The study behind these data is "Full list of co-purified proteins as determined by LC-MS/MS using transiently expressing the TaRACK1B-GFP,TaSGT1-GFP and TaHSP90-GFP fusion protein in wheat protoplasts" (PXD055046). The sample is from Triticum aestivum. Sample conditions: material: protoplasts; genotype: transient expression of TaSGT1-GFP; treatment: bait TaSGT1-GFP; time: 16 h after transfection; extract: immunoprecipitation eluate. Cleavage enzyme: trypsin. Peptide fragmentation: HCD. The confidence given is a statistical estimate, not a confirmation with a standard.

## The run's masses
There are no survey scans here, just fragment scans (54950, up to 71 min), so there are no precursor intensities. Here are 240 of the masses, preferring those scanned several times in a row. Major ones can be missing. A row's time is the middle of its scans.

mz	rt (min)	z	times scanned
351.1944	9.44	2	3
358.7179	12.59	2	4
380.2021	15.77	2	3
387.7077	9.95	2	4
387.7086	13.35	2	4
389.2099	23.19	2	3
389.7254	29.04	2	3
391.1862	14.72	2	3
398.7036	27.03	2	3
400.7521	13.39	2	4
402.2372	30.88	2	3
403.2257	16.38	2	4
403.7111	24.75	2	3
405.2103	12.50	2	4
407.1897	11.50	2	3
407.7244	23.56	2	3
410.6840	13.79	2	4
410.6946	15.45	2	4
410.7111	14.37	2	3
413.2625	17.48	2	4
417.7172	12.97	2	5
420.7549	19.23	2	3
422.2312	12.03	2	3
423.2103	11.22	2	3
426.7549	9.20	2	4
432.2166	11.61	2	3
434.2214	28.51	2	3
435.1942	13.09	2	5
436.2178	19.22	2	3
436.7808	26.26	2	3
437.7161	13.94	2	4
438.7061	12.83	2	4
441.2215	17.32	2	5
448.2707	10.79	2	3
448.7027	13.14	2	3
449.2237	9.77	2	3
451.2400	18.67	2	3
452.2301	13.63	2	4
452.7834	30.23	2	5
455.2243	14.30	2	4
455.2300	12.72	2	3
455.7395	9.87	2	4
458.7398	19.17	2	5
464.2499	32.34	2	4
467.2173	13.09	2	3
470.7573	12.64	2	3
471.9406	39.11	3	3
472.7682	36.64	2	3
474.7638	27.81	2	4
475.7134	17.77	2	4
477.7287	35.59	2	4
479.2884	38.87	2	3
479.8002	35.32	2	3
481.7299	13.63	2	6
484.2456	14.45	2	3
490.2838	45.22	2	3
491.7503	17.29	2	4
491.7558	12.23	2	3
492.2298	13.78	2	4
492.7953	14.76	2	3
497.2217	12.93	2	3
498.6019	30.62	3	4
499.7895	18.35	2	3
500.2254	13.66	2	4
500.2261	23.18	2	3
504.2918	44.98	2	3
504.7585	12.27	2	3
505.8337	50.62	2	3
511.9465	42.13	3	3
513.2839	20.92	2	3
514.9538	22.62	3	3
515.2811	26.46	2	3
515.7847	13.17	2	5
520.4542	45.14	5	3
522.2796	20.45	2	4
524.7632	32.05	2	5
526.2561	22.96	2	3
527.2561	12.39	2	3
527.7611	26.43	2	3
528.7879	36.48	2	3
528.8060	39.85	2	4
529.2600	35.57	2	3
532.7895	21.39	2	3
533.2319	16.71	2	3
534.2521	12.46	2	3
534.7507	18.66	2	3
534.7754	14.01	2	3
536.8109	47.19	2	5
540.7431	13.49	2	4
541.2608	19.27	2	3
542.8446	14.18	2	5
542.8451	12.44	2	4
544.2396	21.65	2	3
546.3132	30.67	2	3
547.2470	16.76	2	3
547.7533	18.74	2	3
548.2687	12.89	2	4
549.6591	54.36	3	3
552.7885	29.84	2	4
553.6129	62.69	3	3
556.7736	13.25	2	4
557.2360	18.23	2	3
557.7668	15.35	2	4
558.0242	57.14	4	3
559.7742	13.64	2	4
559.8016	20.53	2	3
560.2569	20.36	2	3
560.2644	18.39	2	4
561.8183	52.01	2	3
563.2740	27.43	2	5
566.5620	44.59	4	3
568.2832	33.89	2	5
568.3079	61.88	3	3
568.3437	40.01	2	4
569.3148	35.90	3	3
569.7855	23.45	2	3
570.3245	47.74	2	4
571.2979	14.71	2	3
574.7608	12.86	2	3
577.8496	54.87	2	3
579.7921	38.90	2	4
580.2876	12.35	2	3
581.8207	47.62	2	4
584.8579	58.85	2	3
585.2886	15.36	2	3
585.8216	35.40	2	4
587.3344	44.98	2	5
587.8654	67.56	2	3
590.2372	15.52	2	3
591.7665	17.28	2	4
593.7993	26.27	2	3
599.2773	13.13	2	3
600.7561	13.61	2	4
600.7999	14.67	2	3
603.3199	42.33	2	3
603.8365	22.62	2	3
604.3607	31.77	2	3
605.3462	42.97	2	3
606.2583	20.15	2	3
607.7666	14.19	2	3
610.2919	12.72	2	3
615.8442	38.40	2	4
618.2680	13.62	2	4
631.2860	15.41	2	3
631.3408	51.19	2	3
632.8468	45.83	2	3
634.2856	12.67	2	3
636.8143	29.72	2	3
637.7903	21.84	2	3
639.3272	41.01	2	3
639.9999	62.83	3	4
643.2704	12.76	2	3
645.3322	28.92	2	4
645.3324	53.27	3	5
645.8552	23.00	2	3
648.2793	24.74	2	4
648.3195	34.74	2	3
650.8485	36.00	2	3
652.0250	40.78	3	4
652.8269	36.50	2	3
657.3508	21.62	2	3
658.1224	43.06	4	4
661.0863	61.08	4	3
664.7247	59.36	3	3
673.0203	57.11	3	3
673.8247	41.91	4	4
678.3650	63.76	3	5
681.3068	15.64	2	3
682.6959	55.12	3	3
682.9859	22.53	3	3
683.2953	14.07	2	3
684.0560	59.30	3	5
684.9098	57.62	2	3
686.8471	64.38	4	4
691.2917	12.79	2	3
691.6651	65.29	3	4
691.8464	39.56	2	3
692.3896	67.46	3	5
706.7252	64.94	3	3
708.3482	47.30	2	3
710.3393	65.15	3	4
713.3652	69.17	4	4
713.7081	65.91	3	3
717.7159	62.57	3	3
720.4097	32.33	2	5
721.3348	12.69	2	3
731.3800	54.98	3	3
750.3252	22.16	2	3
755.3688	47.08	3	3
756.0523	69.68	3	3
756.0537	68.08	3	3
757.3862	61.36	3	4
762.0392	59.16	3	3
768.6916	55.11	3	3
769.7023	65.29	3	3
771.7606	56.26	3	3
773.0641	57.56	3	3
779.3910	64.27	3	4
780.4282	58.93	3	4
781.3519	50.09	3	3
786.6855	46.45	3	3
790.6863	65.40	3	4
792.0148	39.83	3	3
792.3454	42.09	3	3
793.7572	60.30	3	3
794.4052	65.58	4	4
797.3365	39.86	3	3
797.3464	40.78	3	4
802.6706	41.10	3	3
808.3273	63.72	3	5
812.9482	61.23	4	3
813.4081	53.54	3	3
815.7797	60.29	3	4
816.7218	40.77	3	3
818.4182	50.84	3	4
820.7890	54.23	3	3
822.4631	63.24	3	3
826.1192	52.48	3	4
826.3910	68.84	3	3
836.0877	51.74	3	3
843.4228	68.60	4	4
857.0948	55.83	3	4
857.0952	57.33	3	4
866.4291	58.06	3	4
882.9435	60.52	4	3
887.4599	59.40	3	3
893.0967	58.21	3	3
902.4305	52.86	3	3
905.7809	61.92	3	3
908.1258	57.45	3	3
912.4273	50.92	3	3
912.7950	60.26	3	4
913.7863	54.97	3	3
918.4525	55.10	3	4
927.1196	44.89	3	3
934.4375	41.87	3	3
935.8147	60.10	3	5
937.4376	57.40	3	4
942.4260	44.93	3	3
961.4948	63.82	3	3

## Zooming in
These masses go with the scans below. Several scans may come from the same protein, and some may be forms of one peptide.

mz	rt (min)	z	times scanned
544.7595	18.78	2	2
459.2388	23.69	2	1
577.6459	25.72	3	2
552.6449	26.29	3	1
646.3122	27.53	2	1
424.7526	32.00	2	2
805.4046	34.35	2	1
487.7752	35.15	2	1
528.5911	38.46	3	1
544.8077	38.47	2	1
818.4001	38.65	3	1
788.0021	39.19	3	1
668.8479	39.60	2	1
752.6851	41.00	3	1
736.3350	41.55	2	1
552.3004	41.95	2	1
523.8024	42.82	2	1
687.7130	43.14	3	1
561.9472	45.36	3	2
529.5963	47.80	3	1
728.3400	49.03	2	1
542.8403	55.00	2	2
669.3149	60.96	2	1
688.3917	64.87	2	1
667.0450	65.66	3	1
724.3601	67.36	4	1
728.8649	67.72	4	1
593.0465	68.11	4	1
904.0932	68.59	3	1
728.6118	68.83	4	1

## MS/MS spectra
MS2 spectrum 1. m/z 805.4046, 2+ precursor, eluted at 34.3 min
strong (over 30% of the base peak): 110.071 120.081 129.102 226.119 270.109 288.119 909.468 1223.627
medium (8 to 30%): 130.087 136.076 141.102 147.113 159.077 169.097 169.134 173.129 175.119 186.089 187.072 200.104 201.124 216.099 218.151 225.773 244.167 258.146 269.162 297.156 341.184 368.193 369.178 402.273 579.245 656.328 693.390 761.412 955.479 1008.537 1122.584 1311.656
ID: GETVTNVSEYQAIAK (confident)
Peaks accounted for:
  129.10 y1-H2O
  130.09 y1-NH3
  136.08 Imm-Y
  147.11 y1
  159.08 a2
  187.07 b2
  200.10 internal QA
  201.12 y2-NH3
  216.10 internal TN
  218.15 y2
  270.11 b3-H2O
  288.12 b3
  369.18 b4-H2O
  402.27 y4
  693.39 y6
  909.47 y8
  1008.54 y9
  1122.58 y10
  1223.63 y11

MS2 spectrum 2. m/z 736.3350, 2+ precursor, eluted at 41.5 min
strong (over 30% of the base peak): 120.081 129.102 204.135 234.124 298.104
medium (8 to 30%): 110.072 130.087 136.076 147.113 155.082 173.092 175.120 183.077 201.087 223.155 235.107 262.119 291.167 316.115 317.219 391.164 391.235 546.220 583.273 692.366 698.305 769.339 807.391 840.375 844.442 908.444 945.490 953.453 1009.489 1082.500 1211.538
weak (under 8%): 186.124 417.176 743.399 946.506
ID: EADFTTDDM[+15.9949]ILGK (confident)
Peaks accounted for:
  120.08 Imm-F
  129.10 y1-H2O
  130.09 y1-NH3
  147.11 y1
  173.09 a2
  183.08 b2-H2O
  186.12 y2-H2O
  201.09 b2
  204.14 y2
  298.10 b3-H2O
  316.12 b3
  317.22 y3
  546.22 b5-H2O
  692.37 y6
  743.40 y7-CH4SO
  807.39 y7
  844.44 y8-CH4SO
  908.44 y8
  945.49 y9-CH4SO
  1009.49 y9

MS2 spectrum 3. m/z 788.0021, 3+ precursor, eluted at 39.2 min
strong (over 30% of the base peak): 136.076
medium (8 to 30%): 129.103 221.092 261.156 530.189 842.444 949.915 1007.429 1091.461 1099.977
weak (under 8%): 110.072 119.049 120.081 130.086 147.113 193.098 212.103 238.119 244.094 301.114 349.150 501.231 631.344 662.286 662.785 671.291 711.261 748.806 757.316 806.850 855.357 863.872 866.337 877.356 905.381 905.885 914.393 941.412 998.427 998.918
ID: YGQDATNVGDEGGFAPNIQENK, carrying a calcium ion in place of two protons (+37.947 Da) at an undetermined site (fairly confident)
Peaks accounted for:
  120.08 Imm-F
  129.10 y1-H2O
  130.09 y1-NH3
  136.08 Imm-Y
  147.11 y1
  193.10 a2
  212.10 internal PN
  221.09 b2
  244.09 internal QD
  261.16 y2
  301.11 internal GQD
  349.15 b3
  501.23 y4-NH3
  631.34 y5
  662.29 y12-H2O++
  662.79 y12-NH3++
  671.29 y12++
  748.81 y14-NH3++
  757.32 y14++
  806.85 y15++
  842.44 y7
  855.36 y16-NH3++
  863.87 y16++
  905.89 y17-NH3++
  914.39 y17++
  949.92 y18++
  998.43 y19-H2O++
  998.92 y19-NH3++
  1007.43 y19++
  1091.46 y21-NH3++
  1099.98 y21++

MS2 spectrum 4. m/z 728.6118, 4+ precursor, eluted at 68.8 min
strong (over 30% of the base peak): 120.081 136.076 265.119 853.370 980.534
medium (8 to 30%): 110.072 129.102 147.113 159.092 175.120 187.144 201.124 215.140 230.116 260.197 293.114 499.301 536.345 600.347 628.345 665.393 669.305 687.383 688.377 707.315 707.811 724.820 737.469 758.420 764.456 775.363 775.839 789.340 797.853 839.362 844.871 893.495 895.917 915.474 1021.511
ID: AASAAGTVM[+15.9949]TLSSWATSSVEEVASTGPGIR with an M+1 precursor (tentative); AASAAGTVMTLSSW[+15.9949]ATSSVEEVASTGPGIR with an M+1 precursor (doubtful)
Fragments explained for the leading candidate:
  159.09 Imm-W
  175.12 y1
  230.12 b3
  499.30 y5
  600.35 y6
  687.38 y7
  758.42 y8

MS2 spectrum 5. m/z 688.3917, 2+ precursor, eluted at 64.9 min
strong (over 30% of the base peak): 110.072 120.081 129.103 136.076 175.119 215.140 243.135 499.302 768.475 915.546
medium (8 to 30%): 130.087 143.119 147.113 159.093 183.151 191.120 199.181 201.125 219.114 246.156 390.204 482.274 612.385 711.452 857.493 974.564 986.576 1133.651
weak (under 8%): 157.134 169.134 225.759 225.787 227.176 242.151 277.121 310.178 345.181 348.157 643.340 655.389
ID: LEFAFGVIPNIR (confident)
Peaks accounted for:
  120.08 Imm-F
  175.12 y1
  191.12 internal FA-CO
  215.14 a2
  219.11 internal FA
  243.14 b2
  277.12 internal EF
  348.16 internal EFA
  390.20 b3
  482.27 y4-NH3
  499.30 y4
  612.39 y5
  711.45 y6
  768.48 y7
  915.55 y8
  986.58 y9
  1133.65 y10

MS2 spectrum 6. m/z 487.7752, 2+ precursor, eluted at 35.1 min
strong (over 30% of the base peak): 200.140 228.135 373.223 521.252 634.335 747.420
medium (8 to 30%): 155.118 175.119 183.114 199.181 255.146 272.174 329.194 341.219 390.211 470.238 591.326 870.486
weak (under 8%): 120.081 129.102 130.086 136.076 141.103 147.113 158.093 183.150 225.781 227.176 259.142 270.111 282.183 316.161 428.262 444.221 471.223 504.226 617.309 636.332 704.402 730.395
ID: NILIMGGTR (confident)
Peaks accounted for:
  158.09 y1-NH3
  175.12 y1
  199.18 internal IL-CO
  200.14 a2
  227.18 internal IL
  228.14 b2
  259.14 y2-NH3
  316.16 y3-NH3
  341.22 b3
  390.21 y4
  504.23 y5-NH3
  521.25 y5
  617.31 y6-NH3
  634.34 y6
  730.40 y7-NH3
  747.42 y7

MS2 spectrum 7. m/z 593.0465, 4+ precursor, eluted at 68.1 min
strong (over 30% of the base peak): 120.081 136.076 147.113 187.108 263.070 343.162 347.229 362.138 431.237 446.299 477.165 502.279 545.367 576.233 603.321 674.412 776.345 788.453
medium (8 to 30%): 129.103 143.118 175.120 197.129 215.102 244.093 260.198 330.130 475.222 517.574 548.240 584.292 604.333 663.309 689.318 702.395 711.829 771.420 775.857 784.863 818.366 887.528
ID: QLDYVPATISALEEVVTAAQGR and a calcium ion in place of two protons (+37.947 Da), position not fixed by the fragments (tentative)
Peaks accounted for:
  136.08 Imm-Y
  175.12 y1
  431.24 y4
  502.28 y5
  603.32 y6
  702.40 y7

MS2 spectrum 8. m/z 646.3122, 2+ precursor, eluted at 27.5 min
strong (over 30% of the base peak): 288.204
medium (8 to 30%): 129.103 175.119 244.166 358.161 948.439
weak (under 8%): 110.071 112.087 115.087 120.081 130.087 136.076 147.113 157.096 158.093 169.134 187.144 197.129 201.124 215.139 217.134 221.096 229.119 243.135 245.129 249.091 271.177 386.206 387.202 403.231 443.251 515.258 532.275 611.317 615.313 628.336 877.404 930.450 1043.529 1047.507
ID: FPVAGSTDDVQR (fairly confident)
Peaks accounted for:
  112.09 Imm-R-NH3
  120.08 Imm-F
  158.09 y1-NH3
  175.12 y1
  217.13 a2
  245.13 b2
  515.26 y10-H2O++
  877.40 y8
  948.44 y9
  1047.51 y10

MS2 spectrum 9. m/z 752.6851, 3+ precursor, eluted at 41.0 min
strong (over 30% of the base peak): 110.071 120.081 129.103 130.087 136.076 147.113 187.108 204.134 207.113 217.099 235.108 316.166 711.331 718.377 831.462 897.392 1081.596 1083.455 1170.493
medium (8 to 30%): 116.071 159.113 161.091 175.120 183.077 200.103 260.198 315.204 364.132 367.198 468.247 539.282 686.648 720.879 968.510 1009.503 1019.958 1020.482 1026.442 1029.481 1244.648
ID: unassigned
Part of the spectrum fits: FSVSGEGEGDATYGK [z=2] - y1 147.11, y2 204.13, b2 235.11, y3 367.20, y4 468.25, y5 539.28, y7 711.33, y9 897.39, y10 1026.44, y11 1083.46, y12 1170.49

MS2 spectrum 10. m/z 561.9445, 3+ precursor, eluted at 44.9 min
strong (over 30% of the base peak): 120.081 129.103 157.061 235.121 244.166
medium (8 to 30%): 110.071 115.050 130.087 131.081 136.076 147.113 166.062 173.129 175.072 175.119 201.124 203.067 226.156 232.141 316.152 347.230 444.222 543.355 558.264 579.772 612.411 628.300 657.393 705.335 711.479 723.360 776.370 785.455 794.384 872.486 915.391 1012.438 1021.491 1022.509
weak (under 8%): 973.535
ID: SDLLPHFETDAVDPK (confident)
Peaks accounted for:
  110.07 Imm-H
  120.08 Imm-F
  129.10 y1-H2O
  130.09 y1-NH3
  147.11 y1
  175.07 a2
  203.07 b2
  226.16 y2-H2O
  244.17 y2
  316.15 b3
  579.77 y10++
  628.30 y11++
  1021.49 y9
  1022.51 b9-H2O

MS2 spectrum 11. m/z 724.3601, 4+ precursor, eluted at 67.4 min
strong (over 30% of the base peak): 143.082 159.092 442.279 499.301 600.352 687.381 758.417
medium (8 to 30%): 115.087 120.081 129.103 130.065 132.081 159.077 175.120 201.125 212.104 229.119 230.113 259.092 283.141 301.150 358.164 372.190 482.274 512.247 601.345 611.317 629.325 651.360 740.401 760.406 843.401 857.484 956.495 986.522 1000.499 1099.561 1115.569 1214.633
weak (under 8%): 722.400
ID: AASAAGTVMTLSSWATSSVEEVASTGPGIR (confident)
Peaks accounted for:
  115.09 a2
  143.08 b2
  159.08 internal AS
  159.09 Imm-W
  175.12 y1
  201.13 internal TV
  212.10 b3-H2O
  229.12 internal VE
  230.11 b3
  259.09 internal EE
  283.14 b4-H2O
  301.15 b4
  358.16 internal VEE
  372.19 b5
  442.28 y4
  482.27 y5-NH3
  499.30 y5
  512.25 b7-H2O
  600.35 y6
  611.32 b8-H2O
  629.33 b8
  687.38 y7
  740.40 y8-H2O
  758.42 y8
  843.40 b10-H2O
  857.48 y9
  956.50 b11-H2O
  986.52 y10
  1115.57 y11
  1214.63 y12

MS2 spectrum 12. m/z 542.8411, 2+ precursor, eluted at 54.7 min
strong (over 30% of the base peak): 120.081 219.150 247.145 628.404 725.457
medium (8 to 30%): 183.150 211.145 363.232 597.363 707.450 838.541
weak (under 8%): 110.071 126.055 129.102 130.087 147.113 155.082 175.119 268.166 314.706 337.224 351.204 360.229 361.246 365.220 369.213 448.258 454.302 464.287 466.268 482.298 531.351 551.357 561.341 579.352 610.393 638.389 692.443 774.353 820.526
ID: FVLPPGLTLK (confident)
Peaks accounted for:
  120.08 Imm-F
  129.10 y1-H2O
  130.09 y1-NH3
  147.11 y1
  155.08 internal PG
  183.15 internal LP-CO
  211.15 internal LP
  219.15 a2
  247.15 b2
  268.17 internal PGL
  314.71 y6++
  360.23 b3
  361.25 y3
  363.23 y7++
  365.22 internal LPPG
  369.21 internal PGLT
  466.27 internal PPGLT
  482.30 internal PGLTL
  531.35 y5
  579.35 internal PPGLTL
  610.39 y6-H2O
  628.40 y6
  707.45 y7-H2O
  725.46 y7
  820.53 y8-H2O
  838.54 y8

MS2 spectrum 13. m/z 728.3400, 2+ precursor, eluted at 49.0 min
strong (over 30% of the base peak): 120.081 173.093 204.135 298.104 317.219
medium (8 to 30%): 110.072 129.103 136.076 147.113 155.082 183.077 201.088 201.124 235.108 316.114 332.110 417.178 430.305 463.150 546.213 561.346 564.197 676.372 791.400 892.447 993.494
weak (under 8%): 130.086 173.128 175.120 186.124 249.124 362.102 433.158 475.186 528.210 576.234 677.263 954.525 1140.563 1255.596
Against scan 2, this peptide measures about 15.99 Da lighter. Shared peaks include that scan's b2, b3, y1, y2 and y3. Shifted by that mass: that scan's y6 to 676.37, y7 to 791.40, y8 to 892.45, y9 to 993.49.
ID: EADFTTDDMILGK (confident)
Peaks accounted for:
  120.08 Imm-F
  129.10 y1-H2O
  130.09 y1-NH3
  147.11 y1
  173.09 a2
  183.08 b2-H2O
  186.12 y2-H2O
  201.09 b2
  204.14 y2
  249.12 internal FT
  298.10 b3-H2O
  316.11 b3
  317.22 y3
  332.11 internal TDD
  362.10 internal DDM
  430.31 y4
  433.16 internal TTDD
  463.15 internal TDDM
  475.19 internal DDMI
  561.35 y5
  676.37 y6
  791.40 y7
  892.45 y8
  993.49 y9
  1140.56 y10
  1255.60 y11

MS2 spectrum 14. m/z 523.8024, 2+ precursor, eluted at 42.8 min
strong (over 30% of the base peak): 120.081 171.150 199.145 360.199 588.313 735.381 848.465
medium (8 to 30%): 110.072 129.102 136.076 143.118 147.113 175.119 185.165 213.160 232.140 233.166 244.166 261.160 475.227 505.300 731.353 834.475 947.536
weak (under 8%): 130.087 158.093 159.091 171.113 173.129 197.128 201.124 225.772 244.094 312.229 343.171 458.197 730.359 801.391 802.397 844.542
ID: VVIFLDQGR (confident)
Peaks accounted for:
  120.08 Imm-F
  158.09 y1-NH3
  171.15 a2
  175.12 y1
  185.17 internal VI-CO
  199.15 b2
  213.16 internal VI
  232.14 y2
  233.17 internal IF-CO
  244.09 internal DQ
  261.16 internal IF
  312.23 b3
  343.17 y3-NH3
  360.20 y3
  458.20 y4-NH3
  475.23 y4
  588.31 y5
  735.38 y6
  848.47 y7
  947.54 y8

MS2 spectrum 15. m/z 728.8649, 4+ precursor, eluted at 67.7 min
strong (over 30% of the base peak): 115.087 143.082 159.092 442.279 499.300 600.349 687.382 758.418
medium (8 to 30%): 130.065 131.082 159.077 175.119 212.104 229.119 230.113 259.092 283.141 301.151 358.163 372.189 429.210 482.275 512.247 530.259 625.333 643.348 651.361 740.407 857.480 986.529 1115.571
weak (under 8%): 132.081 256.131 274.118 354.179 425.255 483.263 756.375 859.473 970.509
ID: AASAAGTVM[+15.9949]TLSSWATSSVEEVASTGPGIR with an M+2 precursor (leaning); AASAAGTVMTLSSW[+15.9949]ATSSVEEVASTGPGIR with an M+2 precursor (doubtful)
Fragments explained for the leading candidate:
  115.09 a2
  131.08 internal AS-CO
  143.08 b2
  159.08 internal AS
  159.09 Imm-W
  175.12 y1
  212.10 b3-H2O
  229.12 internal VE
  230.11 b3
  256.13 internal TGP
  259.09 internal EE
  274.12 internal SW
  283.14 b4-H2O
  301.15 b4
  354.18 b5-H2O
  358.16 internal VEE
  372.19 b5
  425.26 y4-NH3
  429.21 b6
  442.28 y4
  482.28 y5-NH3
  499.30 y5
  512.25 b7-H2O
  530.26 b7
  600.35 y6
  687.38 y7
  740.41 y8-H2O
  758.42 y8
  857.48 y9
  986.53 y10
  1115.57 y11

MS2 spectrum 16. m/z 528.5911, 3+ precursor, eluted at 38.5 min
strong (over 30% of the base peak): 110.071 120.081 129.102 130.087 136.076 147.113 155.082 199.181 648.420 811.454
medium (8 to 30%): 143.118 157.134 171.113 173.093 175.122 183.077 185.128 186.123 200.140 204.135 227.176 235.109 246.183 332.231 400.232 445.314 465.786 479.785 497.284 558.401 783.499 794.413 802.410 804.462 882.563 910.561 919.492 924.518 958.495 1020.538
Relative to scan 13, the neutral mass is about 128.09 Da heavier. Recurring here: scan 13's y1. Shifted by that mass: that scan's y3 to 445.31 (y4 here), y4 to 558.40 (y5 here), y6 to 804.46 (y7 here), y7 to 919.49 (y8 here), y8 to 1020.54 (y9 here).
ID: EADFTTDDMILGKK (confident)
Peaks accounted for:
  120.08 Imm-F
  129.10 y1-H2O
  130.09 y1-NH3
  147.11 y1
  173.09 a2
  183.08 b2-H2O
  332.23 y3
  445.31 y4
  558.40 y5
  804.46 y7
  919.49 y8
  1020.54 y9

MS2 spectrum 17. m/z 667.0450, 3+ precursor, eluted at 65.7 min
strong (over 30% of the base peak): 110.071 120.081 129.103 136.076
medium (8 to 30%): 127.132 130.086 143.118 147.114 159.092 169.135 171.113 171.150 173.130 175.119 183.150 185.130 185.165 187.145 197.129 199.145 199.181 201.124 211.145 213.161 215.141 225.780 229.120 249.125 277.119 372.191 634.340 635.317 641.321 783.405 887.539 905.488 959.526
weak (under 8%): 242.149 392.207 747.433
ID: LQELNNAVLVSALTGDLTK (fairly confident)
Peaks accounted for:
  129.10 y1-H2O
  130.09 y1-NH3
  147.11 y1
  242.15 b2
  634.34 y6
  747.43 y7
  783.41 b7
  905.49 y9

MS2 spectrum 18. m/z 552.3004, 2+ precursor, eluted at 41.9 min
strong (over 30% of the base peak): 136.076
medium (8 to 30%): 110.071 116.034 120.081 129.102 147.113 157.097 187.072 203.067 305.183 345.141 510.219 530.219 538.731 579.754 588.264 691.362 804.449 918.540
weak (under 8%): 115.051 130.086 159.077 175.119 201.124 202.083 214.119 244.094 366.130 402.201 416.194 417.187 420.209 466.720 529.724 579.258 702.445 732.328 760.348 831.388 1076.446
ID: EGILSAIDTGK (confident)
Peaks accounted for:
  129.10 y1-H2O
  130.09 y1-NH3
  147.11 y1
  159.08 a2
  187.07 b2
  305.18 y3
  402.20 y4-H2O
  420.21 y4
  691.36 y7
  804.45 y8

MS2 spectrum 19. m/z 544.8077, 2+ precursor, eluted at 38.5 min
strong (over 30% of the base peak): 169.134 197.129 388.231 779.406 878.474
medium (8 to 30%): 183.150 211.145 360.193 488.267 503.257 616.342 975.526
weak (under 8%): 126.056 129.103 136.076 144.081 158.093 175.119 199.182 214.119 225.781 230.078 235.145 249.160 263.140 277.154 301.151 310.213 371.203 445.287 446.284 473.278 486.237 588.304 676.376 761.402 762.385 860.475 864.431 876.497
ID: IPVYLDGGVR (confident)
Peaks accounted for:
  136.08 Imm-Y
  158.09 y1-NH3
  169.13 internal PV-CO
  175.12 y1
  183.15 a2
  197.13 internal PV
  211.15 b2
  214.12 internal GGV
  230.08 internal DGG
  235.15 internal VY-CO
  249.16 internal YL-CO
  263.14 internal VY
  277.15 internal YL
  310.21 b3
  360.19 internal PVY
  371.20 y4-NH3
  388.23 y4
  473.28 b4
  488.27 y9++
  503.26 y5
  588.30 internal PVYLD
  616.34 y6
  761.40 y7-H2O
  762.39 y7-NH3
  779.41 y7
  878.47 y8
  975.53 y9

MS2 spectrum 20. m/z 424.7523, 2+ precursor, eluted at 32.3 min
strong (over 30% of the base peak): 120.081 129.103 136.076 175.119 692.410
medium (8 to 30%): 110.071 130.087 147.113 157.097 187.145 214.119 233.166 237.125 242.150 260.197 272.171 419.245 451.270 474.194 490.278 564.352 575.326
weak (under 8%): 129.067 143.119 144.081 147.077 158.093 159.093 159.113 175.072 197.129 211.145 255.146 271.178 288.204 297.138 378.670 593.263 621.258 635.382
ID: GVGALYIR (leaning); GVGAIYLR (doubtful)
Fragments explained for the leading candidate:
  129.07 internal GA
  129.10 a2
  136.08 Imm-Y
  157.10 b2
  158.09 y1-NH3
  175.12 y1
  214.12 b3
  242.15 internal GAL
  271.18 y2-NH3
  288.20 y2
  451.27 y3
  564.35 y4
  635.38 y5
  692.41 y6

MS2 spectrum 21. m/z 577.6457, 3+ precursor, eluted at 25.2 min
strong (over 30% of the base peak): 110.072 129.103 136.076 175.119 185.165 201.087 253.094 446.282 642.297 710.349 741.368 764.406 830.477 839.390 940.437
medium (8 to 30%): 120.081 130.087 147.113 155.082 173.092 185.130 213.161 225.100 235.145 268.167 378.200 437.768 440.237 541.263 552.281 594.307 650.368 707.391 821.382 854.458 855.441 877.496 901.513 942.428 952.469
ID: LAVHSGAAGIIVSN[+0.9840]HGAR (fairly confident)
Peaks accounted for:
  110.07 Imm-H
  175.12 y1
  185.13 b2
  440.24 y4
  642.30 y6
  707.39 b8
  741.37 y7
  764.41 b9
  854.46 y8
  877.50 b10

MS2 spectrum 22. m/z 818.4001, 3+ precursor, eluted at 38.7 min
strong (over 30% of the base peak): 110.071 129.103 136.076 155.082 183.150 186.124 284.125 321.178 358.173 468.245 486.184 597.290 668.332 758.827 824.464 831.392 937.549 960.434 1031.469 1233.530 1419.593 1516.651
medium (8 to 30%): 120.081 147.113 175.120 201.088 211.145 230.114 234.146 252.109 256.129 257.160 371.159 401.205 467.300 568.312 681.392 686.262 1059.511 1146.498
ID: GKAPITQQLPGESDAEYAEFSSK (confident)
Peaks accounted for:
  120.08 Imm-F
  129.10 y1-H2O
  136.08 Imm-Y
  147.11 y1
  155.08 internal PG
  183.15 internal PI-CO
  186.12 b2
  201.09 internal AE
  211.15 internal PI
  230.11 internal TQ
  234.15 y2
  257.16 b3
  284.13 internal PGE
  321.18 y3
  358.17 internal TQQ
  371.16 internal PGES
  467.30 b5
  468.25 y4
  486.18 internal PGESD
  568.31 internal PITQQ
  597.29 y5
  668.33 y6
  681.39 internal PITQQL
  758.83 y14++
  824.46 b8
  831.39 y7
  937.55 b9
  960.43 y8
  1031.47 y9
  1146.50 y10
  1233.53 y11
  1419.59 y13
  1516.65 y14

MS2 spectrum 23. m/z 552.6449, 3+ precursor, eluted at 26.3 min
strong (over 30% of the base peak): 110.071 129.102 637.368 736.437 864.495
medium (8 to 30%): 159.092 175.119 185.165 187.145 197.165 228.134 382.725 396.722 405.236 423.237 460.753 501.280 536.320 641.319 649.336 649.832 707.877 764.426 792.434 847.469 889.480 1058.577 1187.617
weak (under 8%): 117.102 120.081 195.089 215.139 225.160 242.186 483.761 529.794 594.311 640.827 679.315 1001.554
ID: KLVQEGHQVTLFTR (confident)
Peaks accounted for:
  110.07 Imm-H
  120.08 Imm-F
  175.12 y1
  187.15 internal TL-CO
  195.09 internal GH
  215.14 internal TL
  225.16 b2-NH3
  228.13 internal VQ
  242.19 b2
  396.72 b7++
  423.24 y3
  460.75 b8++
  501.28 y8++
  529.79 y9++
  536.32 y4
  594.31 y10++
  637.37 y5
  649.34 y11-H2O++
  649.83 y11-NH3++
  707.88 y12++
  736.44 y6
  764.43 y13++
  792.43 b7
  847.47 y7-NH3
  864.50 y7
  1001.55 y8
  1058.58 y9
  1187.62 y10

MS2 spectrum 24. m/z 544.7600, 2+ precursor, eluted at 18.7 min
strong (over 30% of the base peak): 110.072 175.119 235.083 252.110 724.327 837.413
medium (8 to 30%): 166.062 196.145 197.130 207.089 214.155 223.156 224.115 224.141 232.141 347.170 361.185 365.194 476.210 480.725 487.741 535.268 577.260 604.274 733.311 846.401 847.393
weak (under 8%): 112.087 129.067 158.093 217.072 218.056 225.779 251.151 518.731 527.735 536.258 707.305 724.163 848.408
ID: NHIFTEGDR (confident)
Peaks accounted for:
  110.07 Imm-H
  112.09 Imm-R-NH3
  158.09 y1-NH3
  175.12 y1
  223.16 internal HI-CO
  224.12 a2
  235.08 b2-NH3
  251.15 internal HI
  252.11 b2
  347.17 y3
  365.19 b3
  476.21 y4
  487.74 y8++
  577.26 y5
  707.31 y6-NH3
  724.33 y6
  837.41 y7

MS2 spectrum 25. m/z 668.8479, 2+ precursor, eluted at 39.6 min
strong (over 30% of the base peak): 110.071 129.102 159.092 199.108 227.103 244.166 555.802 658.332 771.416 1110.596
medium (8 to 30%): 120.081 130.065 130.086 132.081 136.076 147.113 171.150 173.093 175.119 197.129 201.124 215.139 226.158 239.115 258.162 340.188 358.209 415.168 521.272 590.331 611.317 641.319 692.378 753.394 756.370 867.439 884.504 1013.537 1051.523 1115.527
ID: PEPEIIHYNPK (confident)
Peaks accounted for:
  110.07 Imm-H
  129.10 y1-H2O
  130.09 y1-NH3
  136.08 Imm-Y
  147.11 y1
  199.11 a2
  226.16 y2-H2O
  227.10 b2
  244.17 y2
  340.19 internal PEI
  358.21 y3
  521.27 y4
  555.80 y9++
  590.33 internal PEIIH
  611.32 y10-H2O++
  658.33 y5
  753.39 internal PEIIHY
  771.42 y6
  884.50 y7
  1013.54 y8
  1110.60 y9

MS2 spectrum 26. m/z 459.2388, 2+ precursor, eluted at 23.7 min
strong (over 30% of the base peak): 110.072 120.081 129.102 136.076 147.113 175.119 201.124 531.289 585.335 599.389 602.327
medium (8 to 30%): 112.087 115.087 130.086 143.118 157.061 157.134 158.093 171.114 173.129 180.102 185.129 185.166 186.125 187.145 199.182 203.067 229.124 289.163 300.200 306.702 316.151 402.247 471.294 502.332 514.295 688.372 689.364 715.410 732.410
ID: SDLAEIGGR (tentative); SDIAEIGGR (tentative)
Fragments explained for the leading candidate:
  112.09 Imm-R-NH3
  158.09 y1-NH3
  175.12 y1
  203.07 b2
  289.16 y3
  316.15 b3
  402.25 y4
  531.29 y5
  602.33 y6
  715.41 y7

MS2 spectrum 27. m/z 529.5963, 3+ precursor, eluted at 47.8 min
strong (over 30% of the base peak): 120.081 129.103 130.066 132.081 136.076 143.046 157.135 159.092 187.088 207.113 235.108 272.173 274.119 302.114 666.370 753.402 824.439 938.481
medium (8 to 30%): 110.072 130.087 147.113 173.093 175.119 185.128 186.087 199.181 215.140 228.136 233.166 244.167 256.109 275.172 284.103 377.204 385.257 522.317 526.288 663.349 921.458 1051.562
ID: DWSFLNASGSHLPR (confident)
Peaks accounted for:
  110.07 Imm-H
  120.08 Imm-F
  159.09 Imm-W
  175.12 y1
  186.09 internal NA
  207.11 internal SF-CO
  228.14 internal LN
  235.11 internal SF
  272.17 y2
  274.12 a2
  284.10 b2-H2O
  302.11 b2
  377.20 y7++
  385.26 y3
  522.32 y4
  526.29 y10++
  666.37 y6
  753.40 y7
  824.44 y8
  921.46 y9-NH3
  938.48 y9
  1051.56 y10

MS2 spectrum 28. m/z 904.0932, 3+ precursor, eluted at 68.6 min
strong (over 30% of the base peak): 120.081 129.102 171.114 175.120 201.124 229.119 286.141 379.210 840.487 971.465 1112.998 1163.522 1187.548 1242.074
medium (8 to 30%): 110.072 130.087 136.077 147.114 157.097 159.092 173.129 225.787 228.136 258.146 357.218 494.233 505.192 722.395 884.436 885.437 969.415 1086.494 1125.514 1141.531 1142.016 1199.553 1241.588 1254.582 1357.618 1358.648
ID: DLGVTPEYDLLDGLTDSYNLDFGR plus a sodium ion in place of a proton (+21.982 Da), site not determined (fairly confident)
Peaks accounted for:
  120.08 Imm-F
  129.10 internal GV-CO
  136.08 Imm-Y
  157.10 internal GV
  171.11 internal LG
  175.12 y1
  201.12 a2
  228.14 internal NL
  229.12 b2
  258.15 a3
  286.14 b3
  379.21 y3
  494.23 y4
  884.44 y7
  885.44 y7 iso1
  971.47 y8
  1086.49 y9
  1113.00 y19++
  1125.51 b10
  1163.52 y20++
  1187.55 y10
  1241.59 y22++
  1357.62 y12

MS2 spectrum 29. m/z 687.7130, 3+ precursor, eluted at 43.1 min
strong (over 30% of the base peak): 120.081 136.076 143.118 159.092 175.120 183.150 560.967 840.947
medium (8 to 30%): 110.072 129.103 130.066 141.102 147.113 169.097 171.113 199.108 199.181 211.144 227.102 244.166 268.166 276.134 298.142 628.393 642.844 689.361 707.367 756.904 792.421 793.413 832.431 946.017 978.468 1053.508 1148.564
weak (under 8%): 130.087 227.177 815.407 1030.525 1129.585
ID: AVPLPAVEGSLFHDRPTVR (confident)
Peaks accounted for:
  110.07 Imm-H
  120.08 Imm-F
  141.10 internal PA-CO
  143.12 a2
  169.10 internal PA
  171.11 b2
  175.12 y1
  183.15 internal PL-CO
  199.11 internal PT
  211.14 internal PL
  268.17 b3
  628.39 y5
  642.84 y11++
  707.37 y12++
  756.90 y13++
  792.42 y14++
  832.43 y15-NH3++
  840.95 y15++
  946.02 y17++

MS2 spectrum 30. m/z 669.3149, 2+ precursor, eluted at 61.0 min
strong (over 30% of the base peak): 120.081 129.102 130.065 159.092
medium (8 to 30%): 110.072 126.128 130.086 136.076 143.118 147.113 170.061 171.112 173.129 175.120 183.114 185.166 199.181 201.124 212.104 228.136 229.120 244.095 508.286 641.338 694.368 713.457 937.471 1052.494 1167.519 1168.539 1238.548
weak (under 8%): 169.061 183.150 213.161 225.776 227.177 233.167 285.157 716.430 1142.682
ID: VADDGWWSVFR (confident)
Peaks accounted for:
  120.08 Imm-F
  143.12 a2
  159.09 Imm-W
  171.11 b2
  175.12 y1
  508.29 y4
  694.37 y5
  937.47 y7
  1052.49 y8
  1167.52 y9
  1238.55 y10

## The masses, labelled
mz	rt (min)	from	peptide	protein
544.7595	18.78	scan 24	NHIFTEGDR	(S)-2-hydroxy-acid oxidase (A0A3B6LUD5)
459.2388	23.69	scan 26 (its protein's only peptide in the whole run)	SDLAEIGGR (I or L uncertain)	BSD domain-containing protein (A0A3B5Y429) (rests on one peptide)
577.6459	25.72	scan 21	LAVHSGAAGIIVSN[+0.9840]HGAR	(S)-2-hydroxy-acid oxidase (A0A3B6LUD5)
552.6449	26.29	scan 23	KLVQEGHQVTLFTR	NAD-dependent epimerase/dehydratase domain-containing protein (A0A9R1HQS6)
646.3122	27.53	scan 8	FPVAGSTDDVQR	UBA1 (or a close relative)
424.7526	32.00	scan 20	GVGALYIR (I or L uncertain)	a variant or close relative of 3'(2'),5'-bisphosphate nucleotidase (A0A9R1KYV6)
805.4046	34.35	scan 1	GETVTNVSEYQAIAK	(S)-2-hydroxy-acid oxidase (A0A3B6LUD5)
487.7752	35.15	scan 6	NILIMGGTR	NAD-dependent epimerase/dehydratase domain-containing protein (A0A9R1HQS6)
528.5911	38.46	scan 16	EADFTTDDMILGKK	NAD-dependent epimerase/dehydratase domain-containing protein (A0A9R1HQS6)
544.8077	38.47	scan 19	IPVYLDGGVR	(S)-2-hydroxy-acid oxidase (A0A3B6LUD5)
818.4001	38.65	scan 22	GKAPITQQLPGESDAEYAEFSSK	NAD-dependent epimerase/dehydratase domain-containing protein (A0A9R1HQS6)
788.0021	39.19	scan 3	YGQDATNVGDEGGFAPNIQENK with a calcium ion in place of two protons (+37.947 Da); the site is not settled	-
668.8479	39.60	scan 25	PEPEIIHYNPK	NAD-dependent epimerase/dehydratase domain-containing protein (A0A9R1HQS6)
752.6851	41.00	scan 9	unknown	-
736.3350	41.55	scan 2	EADFTTDDM[+15.9949]ILGK	NAD-dependent epimerase/dehydratase domain-containing protein (A0A9R1HQS6)
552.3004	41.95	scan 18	EGILSAIDTGK	3'(2'),5'-bisphosphate nucleotidase (A0A9R1KYV6)
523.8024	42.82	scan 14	VVIFLDQGR	Methyltransferase type 11 domain-containing protein (A0A3B6HPT6)
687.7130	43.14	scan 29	AVPLPAVEGSLFHDRPTVR	Dipeptidylpeptidase IV N-terminal domain-containing protein (A0A3B6C1U7)
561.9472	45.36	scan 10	SDLLPHFETDAVDPK	NAD-dependent epimerase/dehydratase domain-containing protein (A0A9R1HQS6)
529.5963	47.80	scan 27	DWSFLNASGSHLPR	Methyltransferase type 11 domain-containing protein (A0A3B6HPT6)
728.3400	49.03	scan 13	EADFTTDDMILGK	NAD-dependent epimerase/dehydratase domain-containing protein (A0A9R1HQS6)
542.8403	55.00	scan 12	FVLPPGLTLK	(S)-2-hydroxy-acid oxidase (A0A3B6LUD5)
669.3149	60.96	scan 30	VADDGWWSVFR	Dipeptidylpeptidase IV N-terminal domain-containing protein (A0A3B6C1U7)
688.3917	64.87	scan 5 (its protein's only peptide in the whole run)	LEFAFGVIPNIR	Uncharacterized protein (A0A9R1LML4) (rests on one peptide)
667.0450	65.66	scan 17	LQELNNAVLVSALTGDLTK	UBA1 (or a close relative)
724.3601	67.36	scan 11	AASAAGTVMTLSSWATSSVEEVASTGPGIR	(S)-2-hydroxy-acid oxidase (A0A3B6LUD5)
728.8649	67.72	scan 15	AASAAGTVM[+15.9949]TLSSWATSSVEEVASTGPGIR with an M+2 precursor (site uncertain)	(S)-2-hydroxy-acid oxidase (A0A3B6LUD5)
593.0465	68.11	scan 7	QLDYVPATISALEEVVTAAQGR, carrying a calcium ion in place of two protons (+37.947 Da) at an undetermined site (only a guess)	(S)-2-hydroxy-acid oxidase (A0A3B6LUD5), if the peptide is right
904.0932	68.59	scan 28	DLGVTPEYDLLDGLTDSYNLDFGR + a sodium ion in place of a proton (+21.982 Da) (site open)	NAD-dependent epimerase/dehydratase domain-containing protein (A0A9R1HQS6)
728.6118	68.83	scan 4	AASAAGTVM[+15.9949]TLSSWATSSVEEVASTGPGIR with an M+1 precursor (only a guess)	(S)-2-hydroxy-acid oxidase (A0A3B6LUD5), if the peptide is right

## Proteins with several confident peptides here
- Scans 1, 11, 12, 15, 19, 21 and 24: 6 peptides of (S)-2-hydroxy-acid oxidase (LOC123113580, A0A3B6LUD5). These scans cover residues 2-16, 97-126, 174-183, 242-259, 282-291 and 354-362 of its 370 residues. Scans 4 and 7 may belong here too.
- Scans 2, 6, 10, 13, 16, 22, 23, 25 and 28: 8 peptides of NAD-dependent epimerase/dehydratase domain-containing protein (CFC21_075823, A0A9R1HQS6). These scans cover residues 54-62, 71-107, 169-183, 294-304, 331-354 and 360-373 of its 377 residues.
- Scans 8 and 17: 2 peptides of Ubiquitin-activating enzyme E1 1 (UBA1, P20973). These scans cover residues 128-146 and 343-354 of its 1051 residues. Each could also come from a close relative.
- Scans 14 and 27: 2 peptides of Methyltransferase type 11 domain-containing protein (LOC123092864, A0A3B6HPT6). These scans cover residues 67-80 and 194-202 of its 255 residues.
- Scans 18 and 20: 2 peptides of 3'(2'),5'-bisphosphate nucleotidase (CFC21_076717, A0A9R1KYV6) or of its close relatives.
- Scans 29 and 30: 2 peptides of Dipeptidylpeptidase IV N-terminal domain-containing protein (LOC123044044, A0A3B6C1U7). These scans cover residues 89-107 and 217-227 of its 654 residues.